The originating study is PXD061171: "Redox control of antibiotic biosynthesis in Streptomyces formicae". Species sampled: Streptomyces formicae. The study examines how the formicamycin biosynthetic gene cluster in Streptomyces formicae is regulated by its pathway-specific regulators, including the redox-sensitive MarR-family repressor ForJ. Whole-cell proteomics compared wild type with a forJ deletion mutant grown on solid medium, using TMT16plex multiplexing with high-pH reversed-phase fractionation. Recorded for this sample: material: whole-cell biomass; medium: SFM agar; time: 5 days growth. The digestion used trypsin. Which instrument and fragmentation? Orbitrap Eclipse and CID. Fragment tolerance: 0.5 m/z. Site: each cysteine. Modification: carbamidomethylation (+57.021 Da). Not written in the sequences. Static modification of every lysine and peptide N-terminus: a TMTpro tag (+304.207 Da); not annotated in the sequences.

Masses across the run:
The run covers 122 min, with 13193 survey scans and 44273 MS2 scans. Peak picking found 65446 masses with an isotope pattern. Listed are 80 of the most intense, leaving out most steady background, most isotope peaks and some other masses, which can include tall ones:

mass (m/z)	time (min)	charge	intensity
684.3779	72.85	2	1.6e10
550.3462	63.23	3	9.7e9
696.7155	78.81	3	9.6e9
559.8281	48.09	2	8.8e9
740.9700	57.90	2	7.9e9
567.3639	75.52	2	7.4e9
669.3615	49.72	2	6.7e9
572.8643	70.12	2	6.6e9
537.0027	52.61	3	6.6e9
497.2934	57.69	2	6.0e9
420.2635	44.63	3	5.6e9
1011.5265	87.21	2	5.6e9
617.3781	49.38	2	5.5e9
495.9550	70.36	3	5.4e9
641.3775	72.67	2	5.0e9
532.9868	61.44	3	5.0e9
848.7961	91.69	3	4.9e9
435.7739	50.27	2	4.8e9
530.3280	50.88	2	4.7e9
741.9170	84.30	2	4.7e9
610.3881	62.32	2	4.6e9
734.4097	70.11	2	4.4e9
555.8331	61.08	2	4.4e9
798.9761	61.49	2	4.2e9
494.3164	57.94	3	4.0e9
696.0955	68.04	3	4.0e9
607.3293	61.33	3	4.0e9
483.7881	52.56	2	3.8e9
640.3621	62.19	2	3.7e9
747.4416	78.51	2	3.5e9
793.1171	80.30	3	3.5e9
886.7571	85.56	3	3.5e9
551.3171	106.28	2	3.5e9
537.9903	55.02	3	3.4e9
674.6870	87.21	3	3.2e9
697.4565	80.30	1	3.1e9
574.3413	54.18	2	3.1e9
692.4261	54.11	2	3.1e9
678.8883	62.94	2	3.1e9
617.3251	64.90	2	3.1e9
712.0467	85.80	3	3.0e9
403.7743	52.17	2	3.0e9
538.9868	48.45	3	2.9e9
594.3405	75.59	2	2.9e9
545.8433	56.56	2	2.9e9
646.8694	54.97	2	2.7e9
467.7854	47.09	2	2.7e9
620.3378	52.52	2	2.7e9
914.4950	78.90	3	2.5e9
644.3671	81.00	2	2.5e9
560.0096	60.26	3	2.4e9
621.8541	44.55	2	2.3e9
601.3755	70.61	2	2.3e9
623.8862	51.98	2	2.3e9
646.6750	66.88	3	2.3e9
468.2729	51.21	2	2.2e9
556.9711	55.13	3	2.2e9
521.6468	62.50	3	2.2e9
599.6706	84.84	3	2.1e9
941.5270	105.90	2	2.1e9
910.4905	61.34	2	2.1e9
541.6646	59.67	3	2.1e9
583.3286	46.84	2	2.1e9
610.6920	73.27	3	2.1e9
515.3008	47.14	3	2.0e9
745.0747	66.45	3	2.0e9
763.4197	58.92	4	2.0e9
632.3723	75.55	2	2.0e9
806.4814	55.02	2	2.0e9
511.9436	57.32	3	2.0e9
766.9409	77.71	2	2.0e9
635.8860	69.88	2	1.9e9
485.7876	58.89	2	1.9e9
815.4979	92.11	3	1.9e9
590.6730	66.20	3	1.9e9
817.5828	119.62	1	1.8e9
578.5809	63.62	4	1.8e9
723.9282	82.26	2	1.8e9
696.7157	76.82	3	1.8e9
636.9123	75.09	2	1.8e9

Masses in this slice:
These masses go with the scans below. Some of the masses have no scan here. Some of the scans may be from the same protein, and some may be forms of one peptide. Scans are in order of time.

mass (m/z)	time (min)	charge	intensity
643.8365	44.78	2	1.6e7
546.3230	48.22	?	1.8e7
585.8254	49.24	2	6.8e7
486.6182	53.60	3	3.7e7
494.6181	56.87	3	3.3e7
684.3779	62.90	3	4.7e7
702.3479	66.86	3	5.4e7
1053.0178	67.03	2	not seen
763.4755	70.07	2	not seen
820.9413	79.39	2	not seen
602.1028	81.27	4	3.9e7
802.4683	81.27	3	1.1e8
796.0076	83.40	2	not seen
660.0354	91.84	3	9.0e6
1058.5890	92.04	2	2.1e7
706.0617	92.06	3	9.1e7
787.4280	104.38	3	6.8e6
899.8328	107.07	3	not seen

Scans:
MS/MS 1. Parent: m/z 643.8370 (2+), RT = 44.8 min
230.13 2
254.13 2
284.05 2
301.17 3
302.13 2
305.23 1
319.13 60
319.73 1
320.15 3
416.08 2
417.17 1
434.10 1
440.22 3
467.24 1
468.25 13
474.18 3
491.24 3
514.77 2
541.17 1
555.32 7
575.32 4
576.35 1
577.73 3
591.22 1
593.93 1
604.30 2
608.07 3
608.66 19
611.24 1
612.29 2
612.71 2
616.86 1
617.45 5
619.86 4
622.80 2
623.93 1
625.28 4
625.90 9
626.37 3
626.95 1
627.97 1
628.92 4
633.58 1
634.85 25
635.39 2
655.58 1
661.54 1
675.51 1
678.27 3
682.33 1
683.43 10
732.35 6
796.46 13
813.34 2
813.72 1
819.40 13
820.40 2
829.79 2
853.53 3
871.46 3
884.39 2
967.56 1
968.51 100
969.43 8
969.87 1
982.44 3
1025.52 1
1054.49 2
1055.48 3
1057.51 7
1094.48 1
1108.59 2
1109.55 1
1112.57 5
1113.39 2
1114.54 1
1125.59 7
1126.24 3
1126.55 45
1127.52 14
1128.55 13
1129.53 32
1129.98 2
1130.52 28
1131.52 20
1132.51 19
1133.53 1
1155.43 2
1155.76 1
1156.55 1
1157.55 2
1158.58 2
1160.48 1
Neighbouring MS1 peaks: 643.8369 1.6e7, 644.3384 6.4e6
Interpreted peaks: 319.13 (y3 +GSR), 491.24 (y5 +GD), 604.30 (y6 +I), 732.35 (y8 +GA), 819.40 (y9 +S), 468.25 (b1 +Y), 555.32 (b2 +S), 612.29 (b3 +G), 683.43 (b4 +A), 796.46 (b5 +I), 853.53 (b6 +G), 968.51 (b7 +D), 1112.57 (b9 +GS), 301.17 (y3-18), 474.18 (y5-17), 440.22 (a1), 634.85 (precursor-18^2), 820.40 (y9 M+1), 969.43 (b7 M+1), 1113.39 (b9 M+1)
Candidate sequences:
- YSGAIGDGSR (99%)

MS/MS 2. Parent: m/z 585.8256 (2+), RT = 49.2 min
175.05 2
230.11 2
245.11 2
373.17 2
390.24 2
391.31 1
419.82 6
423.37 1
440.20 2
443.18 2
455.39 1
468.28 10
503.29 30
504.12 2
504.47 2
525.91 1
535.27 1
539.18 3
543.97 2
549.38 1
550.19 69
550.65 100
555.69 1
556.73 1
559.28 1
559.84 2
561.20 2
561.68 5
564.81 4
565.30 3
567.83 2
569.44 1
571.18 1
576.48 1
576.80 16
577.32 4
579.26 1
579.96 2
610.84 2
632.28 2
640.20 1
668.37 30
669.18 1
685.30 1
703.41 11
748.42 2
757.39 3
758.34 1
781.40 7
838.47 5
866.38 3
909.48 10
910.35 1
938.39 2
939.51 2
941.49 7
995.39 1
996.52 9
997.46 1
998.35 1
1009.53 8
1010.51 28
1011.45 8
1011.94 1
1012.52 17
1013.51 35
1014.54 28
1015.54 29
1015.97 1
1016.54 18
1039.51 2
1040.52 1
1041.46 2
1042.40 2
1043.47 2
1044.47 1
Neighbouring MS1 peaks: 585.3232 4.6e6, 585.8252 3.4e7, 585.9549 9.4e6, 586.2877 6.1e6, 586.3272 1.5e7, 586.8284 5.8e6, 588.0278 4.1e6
Interpreted peaks: 503.29 (y5), 703.41 (y7 +AE), 468.28 (b1 +Y), 539.18 (b2 +A), 668.37 (b3 +E), 781.40 (b4 +I), 838.47 (b5 +G), 909.48 (b6 +A), 996.52 (b7 +S), 245.11 (y2-17), 373.17 (y4-17), 576.80 (precursor-18^2), 504.12 (y5 M+1), 669.18 (b3 M+1), 910.35 (b6 M+1), 997.46 (b7 M+1)
Candidate sequences:
- YAEIGASR (99%)

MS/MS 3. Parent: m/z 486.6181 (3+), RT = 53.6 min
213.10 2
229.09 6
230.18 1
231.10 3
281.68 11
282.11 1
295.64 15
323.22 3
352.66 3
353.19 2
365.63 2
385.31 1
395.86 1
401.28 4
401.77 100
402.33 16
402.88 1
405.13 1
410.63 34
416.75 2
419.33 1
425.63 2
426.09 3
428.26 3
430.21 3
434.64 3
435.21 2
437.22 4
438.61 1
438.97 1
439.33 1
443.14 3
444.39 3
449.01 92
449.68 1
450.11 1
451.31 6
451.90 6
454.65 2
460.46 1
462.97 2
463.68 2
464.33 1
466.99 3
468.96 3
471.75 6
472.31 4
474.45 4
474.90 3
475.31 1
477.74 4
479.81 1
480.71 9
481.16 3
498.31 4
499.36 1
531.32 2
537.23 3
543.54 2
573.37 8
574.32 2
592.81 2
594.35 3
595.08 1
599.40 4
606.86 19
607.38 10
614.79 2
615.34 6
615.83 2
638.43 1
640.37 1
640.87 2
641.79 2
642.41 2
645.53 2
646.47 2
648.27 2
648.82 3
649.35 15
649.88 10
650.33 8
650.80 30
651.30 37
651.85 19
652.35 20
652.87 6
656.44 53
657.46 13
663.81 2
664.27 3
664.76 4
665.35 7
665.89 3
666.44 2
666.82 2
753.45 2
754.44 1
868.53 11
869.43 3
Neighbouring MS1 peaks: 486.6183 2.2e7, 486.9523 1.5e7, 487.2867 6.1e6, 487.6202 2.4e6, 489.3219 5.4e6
Interpreted peaks: 229.09 (y2 +PL), 498.31 (y4 +LR), 599.40 (y5 +T), 656.44 (y6 +G), 868.53 (y8 +PD), 295.64 (b2^2 +RE), 401.77 (b4^2 +PD), 410.63 (b8^3), 573.37 (b2-17), 499.36 (y4 M+1), 574.32 (b2-17 M+1), 657.46 (y6 M+1), 869.43 (y8 M+1)
Candidate sequences:
- REPDGTLRPL (99%)

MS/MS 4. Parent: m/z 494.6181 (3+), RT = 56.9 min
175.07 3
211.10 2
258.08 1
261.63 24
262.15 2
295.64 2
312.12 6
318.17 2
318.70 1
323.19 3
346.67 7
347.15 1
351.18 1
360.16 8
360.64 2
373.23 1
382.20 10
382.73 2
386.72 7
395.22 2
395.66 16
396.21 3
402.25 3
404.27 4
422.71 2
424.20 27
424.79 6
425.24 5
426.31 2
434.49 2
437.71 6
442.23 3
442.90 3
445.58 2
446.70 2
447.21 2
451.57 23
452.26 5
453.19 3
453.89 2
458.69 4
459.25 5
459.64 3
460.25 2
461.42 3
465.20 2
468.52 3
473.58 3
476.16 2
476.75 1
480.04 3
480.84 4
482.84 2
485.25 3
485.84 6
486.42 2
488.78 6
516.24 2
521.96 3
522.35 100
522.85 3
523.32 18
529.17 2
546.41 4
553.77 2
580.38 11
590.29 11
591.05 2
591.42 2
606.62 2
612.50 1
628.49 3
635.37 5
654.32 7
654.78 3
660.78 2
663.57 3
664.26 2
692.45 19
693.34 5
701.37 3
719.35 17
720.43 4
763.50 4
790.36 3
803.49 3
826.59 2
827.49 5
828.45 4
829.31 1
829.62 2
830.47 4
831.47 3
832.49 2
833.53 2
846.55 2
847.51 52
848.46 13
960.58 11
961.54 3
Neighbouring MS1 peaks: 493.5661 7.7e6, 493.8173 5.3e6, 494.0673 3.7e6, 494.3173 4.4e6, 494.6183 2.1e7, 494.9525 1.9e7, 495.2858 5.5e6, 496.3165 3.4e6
Interpreted peaks: 175.07 (y1 +R), 312.12 (y2 +H), 522.35 (y4 +PL), 261.63 (y4^2), 635.37 (y5 +L), 692.45 (y6 +G), 346.67 (y6^2), 763.50 (y7 +A), 382.20 (y7^2), 404.27 (b1 +V), 590.29 (b3 +GE), 719.35 (b4 +E), 790.36 (b5 +A), 395.66 (b5^2), 847.51 (b6 +G), 424.20 (b6^2), 960.58 (b7 +L), 654.32 (b10^2 +PLH), 701.37 (b4-18), 360.16 (b4^2 or y10^3), 693.34 (y6 M+1), 720.43 (b4 M+1), 848.46 (b6 M+1), 961.54 (b7 M+1)
Candidate sequences:
- VGEEAGLPLHR (99%)

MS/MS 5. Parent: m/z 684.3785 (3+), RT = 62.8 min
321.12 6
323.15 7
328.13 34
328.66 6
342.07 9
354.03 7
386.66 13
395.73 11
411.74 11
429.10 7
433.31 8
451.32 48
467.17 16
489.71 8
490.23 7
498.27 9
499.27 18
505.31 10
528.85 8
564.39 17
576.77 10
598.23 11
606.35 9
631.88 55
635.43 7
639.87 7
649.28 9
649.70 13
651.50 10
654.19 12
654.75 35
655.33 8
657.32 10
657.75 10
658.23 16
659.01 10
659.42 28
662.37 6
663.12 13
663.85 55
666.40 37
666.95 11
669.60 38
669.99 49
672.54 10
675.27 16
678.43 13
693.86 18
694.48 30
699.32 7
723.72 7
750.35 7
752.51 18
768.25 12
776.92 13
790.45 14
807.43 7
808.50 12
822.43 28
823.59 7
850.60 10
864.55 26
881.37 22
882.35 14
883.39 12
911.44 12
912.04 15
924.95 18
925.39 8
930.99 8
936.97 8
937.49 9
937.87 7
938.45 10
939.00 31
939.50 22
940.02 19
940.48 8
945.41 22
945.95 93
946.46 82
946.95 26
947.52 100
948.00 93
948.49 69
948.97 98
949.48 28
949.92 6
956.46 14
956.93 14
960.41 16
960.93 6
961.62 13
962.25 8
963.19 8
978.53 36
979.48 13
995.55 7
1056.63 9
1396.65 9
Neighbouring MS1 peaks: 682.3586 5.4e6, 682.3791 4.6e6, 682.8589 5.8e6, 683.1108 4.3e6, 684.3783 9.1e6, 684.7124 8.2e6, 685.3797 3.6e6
Interpreted peaks: 499.27 (y4), 328.13 (y5^2 +R), 995.55 (y8 +PNE), 498.27 (y8^2), 723.72 (y12^2), 505.31 (b2 +SL), 606.35 (b3 +T), 808.50 (b5 +TT), 1056.63 (b7 +FT), 528.85 (b7^2), 1396.65 (b10 +PNE), 776.92 (b11^2 +R), 939.00 (b14^2 +PNL), 790.45 (b5-18), 937.49 (b6-18), 678.43 (precursor-18^3)
Candidate sequences:
- SLTTTFTPNERPNLR (99%)

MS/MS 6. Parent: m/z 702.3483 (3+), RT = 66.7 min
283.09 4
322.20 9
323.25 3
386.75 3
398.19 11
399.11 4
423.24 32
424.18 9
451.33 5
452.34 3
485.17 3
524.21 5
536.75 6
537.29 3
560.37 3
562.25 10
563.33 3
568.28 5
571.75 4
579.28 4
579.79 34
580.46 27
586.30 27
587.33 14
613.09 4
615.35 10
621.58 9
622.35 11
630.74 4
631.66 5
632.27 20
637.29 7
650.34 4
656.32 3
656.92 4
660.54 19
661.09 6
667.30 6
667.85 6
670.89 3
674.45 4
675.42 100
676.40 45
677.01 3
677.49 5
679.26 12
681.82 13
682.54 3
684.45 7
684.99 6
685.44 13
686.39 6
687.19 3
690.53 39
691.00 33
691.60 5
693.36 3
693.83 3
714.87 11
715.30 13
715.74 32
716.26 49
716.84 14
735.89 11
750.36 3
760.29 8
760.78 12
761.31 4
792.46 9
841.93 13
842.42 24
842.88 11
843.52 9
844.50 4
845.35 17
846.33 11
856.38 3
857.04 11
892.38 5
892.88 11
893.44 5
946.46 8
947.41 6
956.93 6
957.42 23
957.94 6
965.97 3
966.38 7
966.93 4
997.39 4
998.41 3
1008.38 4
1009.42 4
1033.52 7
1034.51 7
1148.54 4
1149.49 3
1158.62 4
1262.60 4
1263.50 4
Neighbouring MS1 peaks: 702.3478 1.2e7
Interpreted peaks: 322.20 (y2 +FR), 423.24 (y3 +T), 586.30 (y4 +Y), 685.44 (y5 +V), 845.35 (y6 +C), 946.46 (y7 +T), 1033.52 (y8 +S), 1148.54 (y9 +D), 1262.60 (y10 +N), 632.27 (y10^2), 716.26 (y12^2 +PA), 562.25 (b3 +GAE), 675.42 (b4 +I), 536.75 (b8^2), 580.46 (b9^2 +S), 760.78 (b12^2 +TCV), 841.93 (b13^2 +Y), 892.88 (b14^2 +T), 965.97 (b15^2 +F), 568.28 (y4-18), 424.18 (y3 M+1), 563.33 (b3 M+1), 587.33 (y4 M+1), 676.40 (b4 M+1), 686.39 (y5 M+1), 846.33 (y6 M+1), 947.41 (y7 M+1), 1149.49 (y9 M+1), 1263.50 (y10 M+1)
Candidate sequences:
- GAEIPANDSTCVYTFR (99%)

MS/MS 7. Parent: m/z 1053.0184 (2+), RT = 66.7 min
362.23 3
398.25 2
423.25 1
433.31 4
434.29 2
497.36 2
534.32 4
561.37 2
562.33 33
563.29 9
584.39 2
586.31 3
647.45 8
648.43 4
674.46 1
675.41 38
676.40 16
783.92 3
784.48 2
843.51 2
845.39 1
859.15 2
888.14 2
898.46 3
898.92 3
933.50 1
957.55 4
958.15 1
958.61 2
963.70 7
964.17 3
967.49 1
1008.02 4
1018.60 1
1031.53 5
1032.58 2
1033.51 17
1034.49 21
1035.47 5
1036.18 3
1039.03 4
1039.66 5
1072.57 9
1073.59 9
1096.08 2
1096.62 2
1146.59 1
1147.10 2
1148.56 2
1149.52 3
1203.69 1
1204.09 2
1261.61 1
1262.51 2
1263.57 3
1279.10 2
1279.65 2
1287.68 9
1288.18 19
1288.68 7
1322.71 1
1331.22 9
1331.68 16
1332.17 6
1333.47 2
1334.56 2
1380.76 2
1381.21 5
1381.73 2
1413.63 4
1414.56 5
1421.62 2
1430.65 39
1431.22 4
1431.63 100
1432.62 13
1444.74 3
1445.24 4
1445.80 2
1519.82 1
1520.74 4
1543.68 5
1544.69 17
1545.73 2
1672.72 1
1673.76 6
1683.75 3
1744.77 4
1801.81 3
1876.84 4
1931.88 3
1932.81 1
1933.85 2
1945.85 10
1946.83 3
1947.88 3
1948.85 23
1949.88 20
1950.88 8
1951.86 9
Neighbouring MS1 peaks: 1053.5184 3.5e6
The same neutral mass as scan 6, in a different charge state and at about the same time. Shared peaks include that scan's b3, b4, y3, y4, y6, y8 and y10.
Interpreted peaks: 423.25 (y3 +TFR), 586.31 (y4 +Y), 845.39 (y6 +CV), 1033.51 (y8 +ST), 1262.51 (y10 +ND), 1333.47 (y11 +A), 1430.65 (y12 +P), 1543.68 (y13 +I), 362.23 (b1 +G), 433.31 (b2 +A), 562.33 (b3 +E), 675.41 (b4 +I), 843.51 (b6 +PA), 957.55 (b7 +N), 1072.57 (b8 +D), 1413.63 (y12-17), 534.32 (a3), 647.45 (a4), 434.29 (b2 M+1), 563.29 (b3 M+1), 676.40 (b4 M+1)
Candidate sequences:
- GAEIPANDSTCVYTFR (99%)

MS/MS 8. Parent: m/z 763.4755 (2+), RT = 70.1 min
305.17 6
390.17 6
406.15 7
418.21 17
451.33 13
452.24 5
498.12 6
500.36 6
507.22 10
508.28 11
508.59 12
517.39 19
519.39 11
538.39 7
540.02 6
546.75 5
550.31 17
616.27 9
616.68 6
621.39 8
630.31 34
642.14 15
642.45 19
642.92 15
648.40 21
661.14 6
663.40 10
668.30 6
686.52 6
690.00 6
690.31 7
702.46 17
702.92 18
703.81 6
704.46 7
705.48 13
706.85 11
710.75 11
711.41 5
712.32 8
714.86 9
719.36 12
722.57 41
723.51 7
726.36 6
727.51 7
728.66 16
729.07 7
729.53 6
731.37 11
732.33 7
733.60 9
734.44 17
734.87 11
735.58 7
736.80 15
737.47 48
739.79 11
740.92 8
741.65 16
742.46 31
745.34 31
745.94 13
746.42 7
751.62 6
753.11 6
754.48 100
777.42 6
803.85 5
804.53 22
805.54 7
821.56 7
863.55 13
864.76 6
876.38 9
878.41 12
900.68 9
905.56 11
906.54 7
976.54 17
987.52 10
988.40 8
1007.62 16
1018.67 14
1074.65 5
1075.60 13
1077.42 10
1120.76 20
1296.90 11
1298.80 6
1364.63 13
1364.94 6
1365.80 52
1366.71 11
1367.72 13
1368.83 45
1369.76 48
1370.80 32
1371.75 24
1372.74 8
Interpreted peaks: 451.33 (y1 +K), 508.28 (y2 +G), 621.39 (y3 +L), 722.57 (y4 +T), 821.56 (y5 +V), 1007.62 (y7 +EG), 1120.76 (y8 +I), 519.39 (b2 +TI), 648.40 (b3 +E), 705.48 (b4 +G), 804.53 (b5 +V), 905.56 (b6 +T), 1018.67 (b7 +L), 1075.60 (b8 +G), 704.46 (y4-18), 754.48 (precursor-18^2), 452.24 (y1 M+1), 723.51 (y4 M+1), 805.54 (b5 M+1), 906.54 (b6 M+1)
Candidate sequences:
- TIEGVTLGK (99%)

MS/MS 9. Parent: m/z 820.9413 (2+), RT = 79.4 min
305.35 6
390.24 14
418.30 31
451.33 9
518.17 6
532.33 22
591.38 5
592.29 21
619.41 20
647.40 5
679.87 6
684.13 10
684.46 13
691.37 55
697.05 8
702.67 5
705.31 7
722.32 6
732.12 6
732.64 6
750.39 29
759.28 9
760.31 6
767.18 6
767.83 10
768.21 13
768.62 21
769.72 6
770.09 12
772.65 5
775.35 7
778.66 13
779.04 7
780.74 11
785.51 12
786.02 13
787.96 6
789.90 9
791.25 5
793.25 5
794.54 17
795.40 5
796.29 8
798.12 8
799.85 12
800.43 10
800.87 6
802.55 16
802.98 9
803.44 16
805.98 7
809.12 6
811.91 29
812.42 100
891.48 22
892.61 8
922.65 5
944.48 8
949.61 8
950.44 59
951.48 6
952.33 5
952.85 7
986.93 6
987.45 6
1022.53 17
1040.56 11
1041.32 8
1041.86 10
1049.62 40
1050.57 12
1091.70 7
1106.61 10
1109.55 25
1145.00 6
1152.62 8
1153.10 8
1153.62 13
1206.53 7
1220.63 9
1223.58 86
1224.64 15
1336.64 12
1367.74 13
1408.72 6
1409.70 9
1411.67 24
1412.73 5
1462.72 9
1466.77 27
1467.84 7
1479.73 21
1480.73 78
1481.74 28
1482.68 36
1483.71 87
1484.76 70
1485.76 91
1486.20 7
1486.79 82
Interpreted peaks: 592.29 (y5), 691.37 (y6 +V), 891.48 (y8 +AE), 1022.53 (y9 +M), 1109.55 (y10 +S), 1223.58 (y11 +N), 418.30 (b1 +L), 532.33 (b2 +N), 619.41 (b3 +S), 750.39 (b4 +M), 950.44 (b6 +AE), 1049.62 (b7 +V), 1106.61 (b8 +G), 1220.63 (b9 +N), 1367.74 (b10 +F), 1466.77 (b11 +V), 1206.53 (y11-17), 390.24 (a1), 591.38 (a3), 722.32 (a4), 803.44 (b5-18 or y7-17), 812.42 (precursor-18^2), 892.61 (y8 M+1), 951.48 (b6 M+1), 1050.57 (b7 M+1), 1224.64 (y11 M+1), 1467.84 (b11 M+1)
Candidate sequences:
- LNSMAEVGNFVR (99%)

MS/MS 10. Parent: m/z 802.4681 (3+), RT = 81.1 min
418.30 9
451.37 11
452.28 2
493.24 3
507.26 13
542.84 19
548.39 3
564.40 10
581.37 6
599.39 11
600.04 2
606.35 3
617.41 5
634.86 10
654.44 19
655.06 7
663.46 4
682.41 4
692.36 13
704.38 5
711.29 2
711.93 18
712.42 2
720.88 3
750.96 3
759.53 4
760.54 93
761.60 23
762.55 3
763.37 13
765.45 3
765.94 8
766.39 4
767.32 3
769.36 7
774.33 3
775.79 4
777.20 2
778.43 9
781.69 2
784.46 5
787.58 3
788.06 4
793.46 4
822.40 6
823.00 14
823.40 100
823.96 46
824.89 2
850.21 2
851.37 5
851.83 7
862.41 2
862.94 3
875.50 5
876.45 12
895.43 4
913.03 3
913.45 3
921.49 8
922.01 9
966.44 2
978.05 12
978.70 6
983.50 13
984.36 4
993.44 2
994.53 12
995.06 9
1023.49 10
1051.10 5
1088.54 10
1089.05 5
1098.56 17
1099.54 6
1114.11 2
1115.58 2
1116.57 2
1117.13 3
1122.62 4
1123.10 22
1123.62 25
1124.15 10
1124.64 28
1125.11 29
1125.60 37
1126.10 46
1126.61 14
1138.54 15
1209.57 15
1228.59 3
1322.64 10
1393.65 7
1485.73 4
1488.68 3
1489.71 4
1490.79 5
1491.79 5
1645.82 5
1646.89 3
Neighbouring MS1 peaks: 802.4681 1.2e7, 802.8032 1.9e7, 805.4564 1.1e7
Interpreted peaks: 451.37 (y1 +K), 564.40 (y2 +L), 663.46 (y3 +V), 760.54 (y4 +P), 875.50 (y5 +D), 711.93 (y7^2 +DK), 994.53 (y11^2), 418.30 (b1 +L), 581.37 (b2 +Y), 682.41 (b3 +T), 983.50 (b5 +WD), 1098.56 (b6 +D), 765.94 (b7^2 +K), 1645.82 (b8 +D), 823.40 (b8^2), 921.49 (b10^2 +PV), 978.05 (b11^2 +L), 654.44 (y6^2 or a3), 452.28 (y1 M+1), 761.60 (y4 M+1), 984.36 (b5 M+1), 1099.54 (b6 M+1), 1646.89 (b8 M+1)
Candidate sequences:
- LYTWDDKDPVLK (99%)

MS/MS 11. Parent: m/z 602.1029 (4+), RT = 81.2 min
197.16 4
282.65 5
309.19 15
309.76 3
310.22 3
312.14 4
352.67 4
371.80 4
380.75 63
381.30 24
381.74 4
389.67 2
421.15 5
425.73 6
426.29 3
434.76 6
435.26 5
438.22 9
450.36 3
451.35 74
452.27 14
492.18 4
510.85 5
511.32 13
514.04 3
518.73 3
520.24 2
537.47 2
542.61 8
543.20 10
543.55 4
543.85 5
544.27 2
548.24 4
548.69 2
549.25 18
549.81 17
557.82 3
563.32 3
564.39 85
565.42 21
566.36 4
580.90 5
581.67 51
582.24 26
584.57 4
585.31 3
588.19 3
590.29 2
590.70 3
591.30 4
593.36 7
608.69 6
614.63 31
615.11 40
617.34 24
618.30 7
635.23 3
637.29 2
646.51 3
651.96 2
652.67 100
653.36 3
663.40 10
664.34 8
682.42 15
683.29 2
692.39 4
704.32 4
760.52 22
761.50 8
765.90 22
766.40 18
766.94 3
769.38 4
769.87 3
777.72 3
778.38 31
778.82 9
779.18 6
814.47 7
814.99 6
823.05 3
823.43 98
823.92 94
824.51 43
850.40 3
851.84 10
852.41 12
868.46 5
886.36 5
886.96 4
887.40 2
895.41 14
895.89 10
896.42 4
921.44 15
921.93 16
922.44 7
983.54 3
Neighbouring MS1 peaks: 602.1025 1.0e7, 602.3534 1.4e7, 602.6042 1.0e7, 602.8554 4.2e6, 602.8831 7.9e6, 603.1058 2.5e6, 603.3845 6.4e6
Same neutral mass as scan 10, in a different charge state and at about the same time. Shared peaks include that scan's b5, b7^2, b8^2, b10^2, y1, y2, y3 and y4.
Interpreted peaks: 451.35 (y1 +K), 564.39 (y2 +L), 663.40 (y3 +V), 760.52 (y4 +P), 380.75 (y4^2), 438.22 (y5^2 +D), 682.42 (b3 +LYT), 868.46 (b4 +W), 983.54 (b5 +D), 549.81 (b6^2 +D), 765.90 (b7^2 +K), 823.43 (b8^2 +D), 921.93 (b10^2 +PV), 563.32 (b2-18), 452.27 (y1 M+1), 565.42 (y2 M+1), 683.29 (b3 M+1), 761.50 (y4 M+1)
Candidate sequences:
- LYTWDDKDPVLK (99%)

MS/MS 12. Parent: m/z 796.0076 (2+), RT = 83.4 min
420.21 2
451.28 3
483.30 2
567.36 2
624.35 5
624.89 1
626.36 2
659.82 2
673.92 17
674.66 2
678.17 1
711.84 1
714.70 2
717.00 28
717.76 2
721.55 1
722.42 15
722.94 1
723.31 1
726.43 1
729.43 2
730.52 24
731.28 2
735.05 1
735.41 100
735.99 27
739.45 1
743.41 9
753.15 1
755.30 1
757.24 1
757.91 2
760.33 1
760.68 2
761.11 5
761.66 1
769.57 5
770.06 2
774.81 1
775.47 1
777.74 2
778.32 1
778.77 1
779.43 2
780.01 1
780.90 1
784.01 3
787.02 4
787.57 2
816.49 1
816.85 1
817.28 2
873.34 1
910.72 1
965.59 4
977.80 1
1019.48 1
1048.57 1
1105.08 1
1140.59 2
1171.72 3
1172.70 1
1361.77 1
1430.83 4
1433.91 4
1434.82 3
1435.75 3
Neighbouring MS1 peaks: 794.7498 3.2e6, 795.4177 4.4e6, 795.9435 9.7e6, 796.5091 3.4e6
Interpreted peaks: none made
Candidate sequences: unassigned

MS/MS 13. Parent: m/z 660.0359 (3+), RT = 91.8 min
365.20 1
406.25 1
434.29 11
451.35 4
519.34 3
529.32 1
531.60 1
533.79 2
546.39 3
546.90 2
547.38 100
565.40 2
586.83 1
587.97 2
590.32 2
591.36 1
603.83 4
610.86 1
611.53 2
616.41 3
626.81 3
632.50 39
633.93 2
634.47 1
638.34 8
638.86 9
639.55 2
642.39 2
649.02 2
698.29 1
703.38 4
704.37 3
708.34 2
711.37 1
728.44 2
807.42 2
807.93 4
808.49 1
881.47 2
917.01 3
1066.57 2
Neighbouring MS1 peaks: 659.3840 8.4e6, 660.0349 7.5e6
Interpreted peaks: none made
Candidate sequences: no peptide assigned

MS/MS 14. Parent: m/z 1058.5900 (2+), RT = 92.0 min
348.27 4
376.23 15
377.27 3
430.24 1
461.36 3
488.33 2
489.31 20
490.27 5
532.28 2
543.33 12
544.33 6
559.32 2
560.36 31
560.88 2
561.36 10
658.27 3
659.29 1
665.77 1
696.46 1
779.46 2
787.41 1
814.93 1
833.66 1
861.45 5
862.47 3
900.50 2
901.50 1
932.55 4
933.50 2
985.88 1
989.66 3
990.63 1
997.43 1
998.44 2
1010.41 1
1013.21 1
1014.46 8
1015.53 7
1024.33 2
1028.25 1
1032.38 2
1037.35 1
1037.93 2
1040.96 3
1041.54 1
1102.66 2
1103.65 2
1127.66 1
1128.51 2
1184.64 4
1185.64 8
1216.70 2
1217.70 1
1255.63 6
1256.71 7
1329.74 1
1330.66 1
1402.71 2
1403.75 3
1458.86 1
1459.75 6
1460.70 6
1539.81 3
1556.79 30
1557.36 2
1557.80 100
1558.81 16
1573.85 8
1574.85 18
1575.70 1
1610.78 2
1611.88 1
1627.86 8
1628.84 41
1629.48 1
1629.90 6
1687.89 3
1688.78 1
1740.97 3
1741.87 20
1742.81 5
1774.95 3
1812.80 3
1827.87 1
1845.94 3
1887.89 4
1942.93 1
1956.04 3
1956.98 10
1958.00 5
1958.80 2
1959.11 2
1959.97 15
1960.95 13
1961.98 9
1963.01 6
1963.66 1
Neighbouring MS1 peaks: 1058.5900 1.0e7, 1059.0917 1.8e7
Interpreted peaks: 430.24 (y4), 543.33 (y5 +I), 658.27 (y6 +D), 787.41 (y7 +E), 900.50 (y8 +L), 1014.46 (y9 +N), 1184.64 (y11 +GI), 1255.63 (y12 +A), 1402.71 (y13 +F), 1459.75 (y14 +G), 1556.79 (y15 +P), 1627.86 (y16 +A), 1740.97 (y17 +I), 376.23 (b1 +A), 489.31 (b2 +I), 560.36 (b3 +A), 861.45 (b6 +PGF), 932.55 (b7 +A), 989.66 (b8 +G), 1102.66 (b9 +I), 1216.70 (b10 +N), 1329.74 (b11 +L), 1458.86 (b12 +E), 1573.85 (b13 +D), 1539.81 (y15-17), 1610.78 (y16-17), 348.27 (a1), 461.36 (a2), 377.27 (b1 M+1), 490.27 (b2 M+1), 659.29 (y6 M+1), 862.47 (b6 M+1), 901.50 (y8 M+1), 933.50 (b7 M+1), 990.63 (b8 M+1), 1217.70 (b10 M+1), 1460.70 (y14 M+1), 1611.88 (y16-17 M+1)
Candidate sequences:
- AIAPGFAGINLEDISAPR (99%)

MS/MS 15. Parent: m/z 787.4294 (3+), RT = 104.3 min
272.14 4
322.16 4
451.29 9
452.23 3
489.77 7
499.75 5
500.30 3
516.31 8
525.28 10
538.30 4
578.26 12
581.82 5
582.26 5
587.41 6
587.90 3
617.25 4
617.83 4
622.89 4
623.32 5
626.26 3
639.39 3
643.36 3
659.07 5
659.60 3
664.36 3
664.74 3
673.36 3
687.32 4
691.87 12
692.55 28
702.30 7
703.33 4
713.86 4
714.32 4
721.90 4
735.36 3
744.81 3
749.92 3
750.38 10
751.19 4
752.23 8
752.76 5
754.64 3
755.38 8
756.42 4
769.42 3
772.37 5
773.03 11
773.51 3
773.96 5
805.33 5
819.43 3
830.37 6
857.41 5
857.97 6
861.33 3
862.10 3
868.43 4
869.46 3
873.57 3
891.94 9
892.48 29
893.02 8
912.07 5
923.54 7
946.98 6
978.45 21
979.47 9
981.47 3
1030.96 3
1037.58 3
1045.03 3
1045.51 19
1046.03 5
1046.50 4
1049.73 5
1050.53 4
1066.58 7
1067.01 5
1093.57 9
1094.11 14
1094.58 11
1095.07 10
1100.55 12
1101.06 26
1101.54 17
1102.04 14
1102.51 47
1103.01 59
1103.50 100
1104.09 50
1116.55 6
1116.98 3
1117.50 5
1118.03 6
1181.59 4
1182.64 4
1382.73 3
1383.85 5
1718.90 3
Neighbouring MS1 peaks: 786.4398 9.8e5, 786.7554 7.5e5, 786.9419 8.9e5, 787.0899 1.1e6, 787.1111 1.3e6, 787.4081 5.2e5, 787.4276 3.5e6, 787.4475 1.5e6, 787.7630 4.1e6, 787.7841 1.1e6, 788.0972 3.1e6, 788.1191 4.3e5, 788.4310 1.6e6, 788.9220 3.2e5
Interpreted peaks: 272.14 (y2 +PR), 643.36 (y5 +QSR), 772.37 (y6 +E), 1382.73 (y12), 691.87 (y12^2), 892.48 (y16^2), 578.26 (b3 +TGD), 750.38 (b5 +TA), 978.45 (b7 +LD), 525.28 (b8^2 +A), 581.82 (b9^2 +L), 923.54 (b15^2), 1045.51 (b17^2 +SR), 1093.57 (b18^2 +P), 626.26 (y5-17), 755.38 (y6-17), 868.43 (y7-17), 981.47 (y8-17), 751.19 (b5 M+1), 756.42 (y6-17 M+1), 979.47 (b7 M+1)
Candidate sequences:
- TGDTALDALAELIEQSRPR (90%)

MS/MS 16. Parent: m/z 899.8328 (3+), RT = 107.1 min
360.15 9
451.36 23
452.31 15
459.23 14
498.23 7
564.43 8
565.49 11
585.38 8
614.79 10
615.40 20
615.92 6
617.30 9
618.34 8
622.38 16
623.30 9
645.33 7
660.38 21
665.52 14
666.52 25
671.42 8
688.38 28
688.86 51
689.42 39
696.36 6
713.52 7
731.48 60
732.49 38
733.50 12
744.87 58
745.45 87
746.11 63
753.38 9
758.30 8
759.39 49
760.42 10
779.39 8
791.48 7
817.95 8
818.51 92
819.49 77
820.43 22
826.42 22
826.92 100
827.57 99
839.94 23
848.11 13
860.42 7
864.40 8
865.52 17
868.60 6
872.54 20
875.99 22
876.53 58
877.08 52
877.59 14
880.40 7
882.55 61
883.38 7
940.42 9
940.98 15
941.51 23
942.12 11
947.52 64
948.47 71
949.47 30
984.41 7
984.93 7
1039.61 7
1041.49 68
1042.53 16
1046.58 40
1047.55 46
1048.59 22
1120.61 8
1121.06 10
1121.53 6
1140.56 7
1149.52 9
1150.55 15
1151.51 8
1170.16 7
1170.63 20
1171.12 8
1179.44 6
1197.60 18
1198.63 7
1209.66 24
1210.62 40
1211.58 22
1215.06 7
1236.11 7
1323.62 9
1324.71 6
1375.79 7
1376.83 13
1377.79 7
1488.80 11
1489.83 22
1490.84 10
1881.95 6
Interpreted peaks: 360.15 (y3 +QGR), 459.23 (y4 +V), 622.38 (y5 +Y), 818.51 (y7 +PV), 947.52 (y8 +E), 1046.58 (y9 +V), 1209.66 (y10 +Y), 1140.56 (y20^2), 731.48 (b4), 941.51 (b6 +PL), 1375.79 (b10), 688.86 (b10^2), 1488.80 (b11 +L), 744.87 (b11^2), 826.92 (b12^2 +Y), 875.99 (b13^2 +V), 940.98 (b14^2 +E), 713.52 (b4-18), 1039.61 (b7-17), 1210.62 (b9-18), 623.30 (y5 M+1), 1211.58 (b9-18 M+1)
Candidate sequences:
- LLTVPLDDGFLYVEPVYVQGR (90%)

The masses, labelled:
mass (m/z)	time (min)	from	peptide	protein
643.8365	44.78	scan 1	YSGAIGDGSR	UPF0182 protein KY5_5326 (A0A291QFT9)
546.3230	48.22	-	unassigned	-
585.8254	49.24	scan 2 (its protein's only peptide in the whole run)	YAEIGASR	Putative monooxygenase (A0A291QHX8) (rests on one peptide)
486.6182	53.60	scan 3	REPDGTLRPL	Viral protein TPX (A0A291QA24)
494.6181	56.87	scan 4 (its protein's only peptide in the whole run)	VGEEAGLPLHR	Bifunctional protein: zinc-containing alcohol dehydrogenase, quinone oxidoreductase (NADPH:quinone reductase), Similar to arginate lyase (A0A291QLE4) (rests on one peptide)
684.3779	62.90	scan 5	SLTTTFTPNERPNLR	UPF0182 protein KY5_5326 (A0A291QFT9)
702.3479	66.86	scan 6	GAEIPANDSTCVYTFR	Viral protein TPX (A0A291QA24)
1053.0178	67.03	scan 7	GAEIPANDSTCVYTFR	Viral protein TPX (A0A291QA24)
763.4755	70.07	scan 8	TIEGVTLGK	NADP-dependent malic enzyme (A0A291Q9D1)
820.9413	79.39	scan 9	LNSMAEVGNFVR	UPF0182 protein KY5_5326 (A0A291QFT9)
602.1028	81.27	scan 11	LYTWDDKDPVLK	UPF0182 protein KY5_5326 (A0A291QFT9)
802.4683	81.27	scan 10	LYTWDDKDPVLK	UPF0182 protein KY5_5326 (A0A291QFT9)
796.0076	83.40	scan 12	unassigned	-
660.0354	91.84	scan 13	unassigned	-
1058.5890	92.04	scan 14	AIAPGFAGINLEDISAPR	NADP-dependent malic enzyme (A0A291Q9D1)
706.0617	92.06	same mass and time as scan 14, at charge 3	AIAPGFAGINLEDISAPR	NADP-dependent malic enzyme (A0A291Q9D1)
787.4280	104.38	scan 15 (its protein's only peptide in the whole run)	TGDTALDALAELIEQSRPR	Putative integral membrane protein (A0A291QKK2) (rests on one peptide)
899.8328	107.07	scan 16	LLTVPLDDGFLYVEPVYVQGR	UPF0182 protein KY5_5326 (A0A291QFT9)

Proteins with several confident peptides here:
- Scans 1, 5, 9, 10, 11 and 16: 5 peptides of UPF0182 protein KY5_5326 (KY5_5326, A0A291QFT9). These scans cover residues 547-556, 654-665, 753-767, 803-814 and 828-848 of its 984 residues.
- Scans 3, 6 and 7: 2 peptides of Viral protein TPX (KY5_3329c, A0A291QA24). These scans cover residues 570-585 and 850-859 of its 977 residues.
- Scans 8 and 14: 2 peptides of NADP-dependent malic enzyme (KY5_3108c, A0A291Q9D1). These scans cover residues 74-82 and 200-217 of its 476 residues.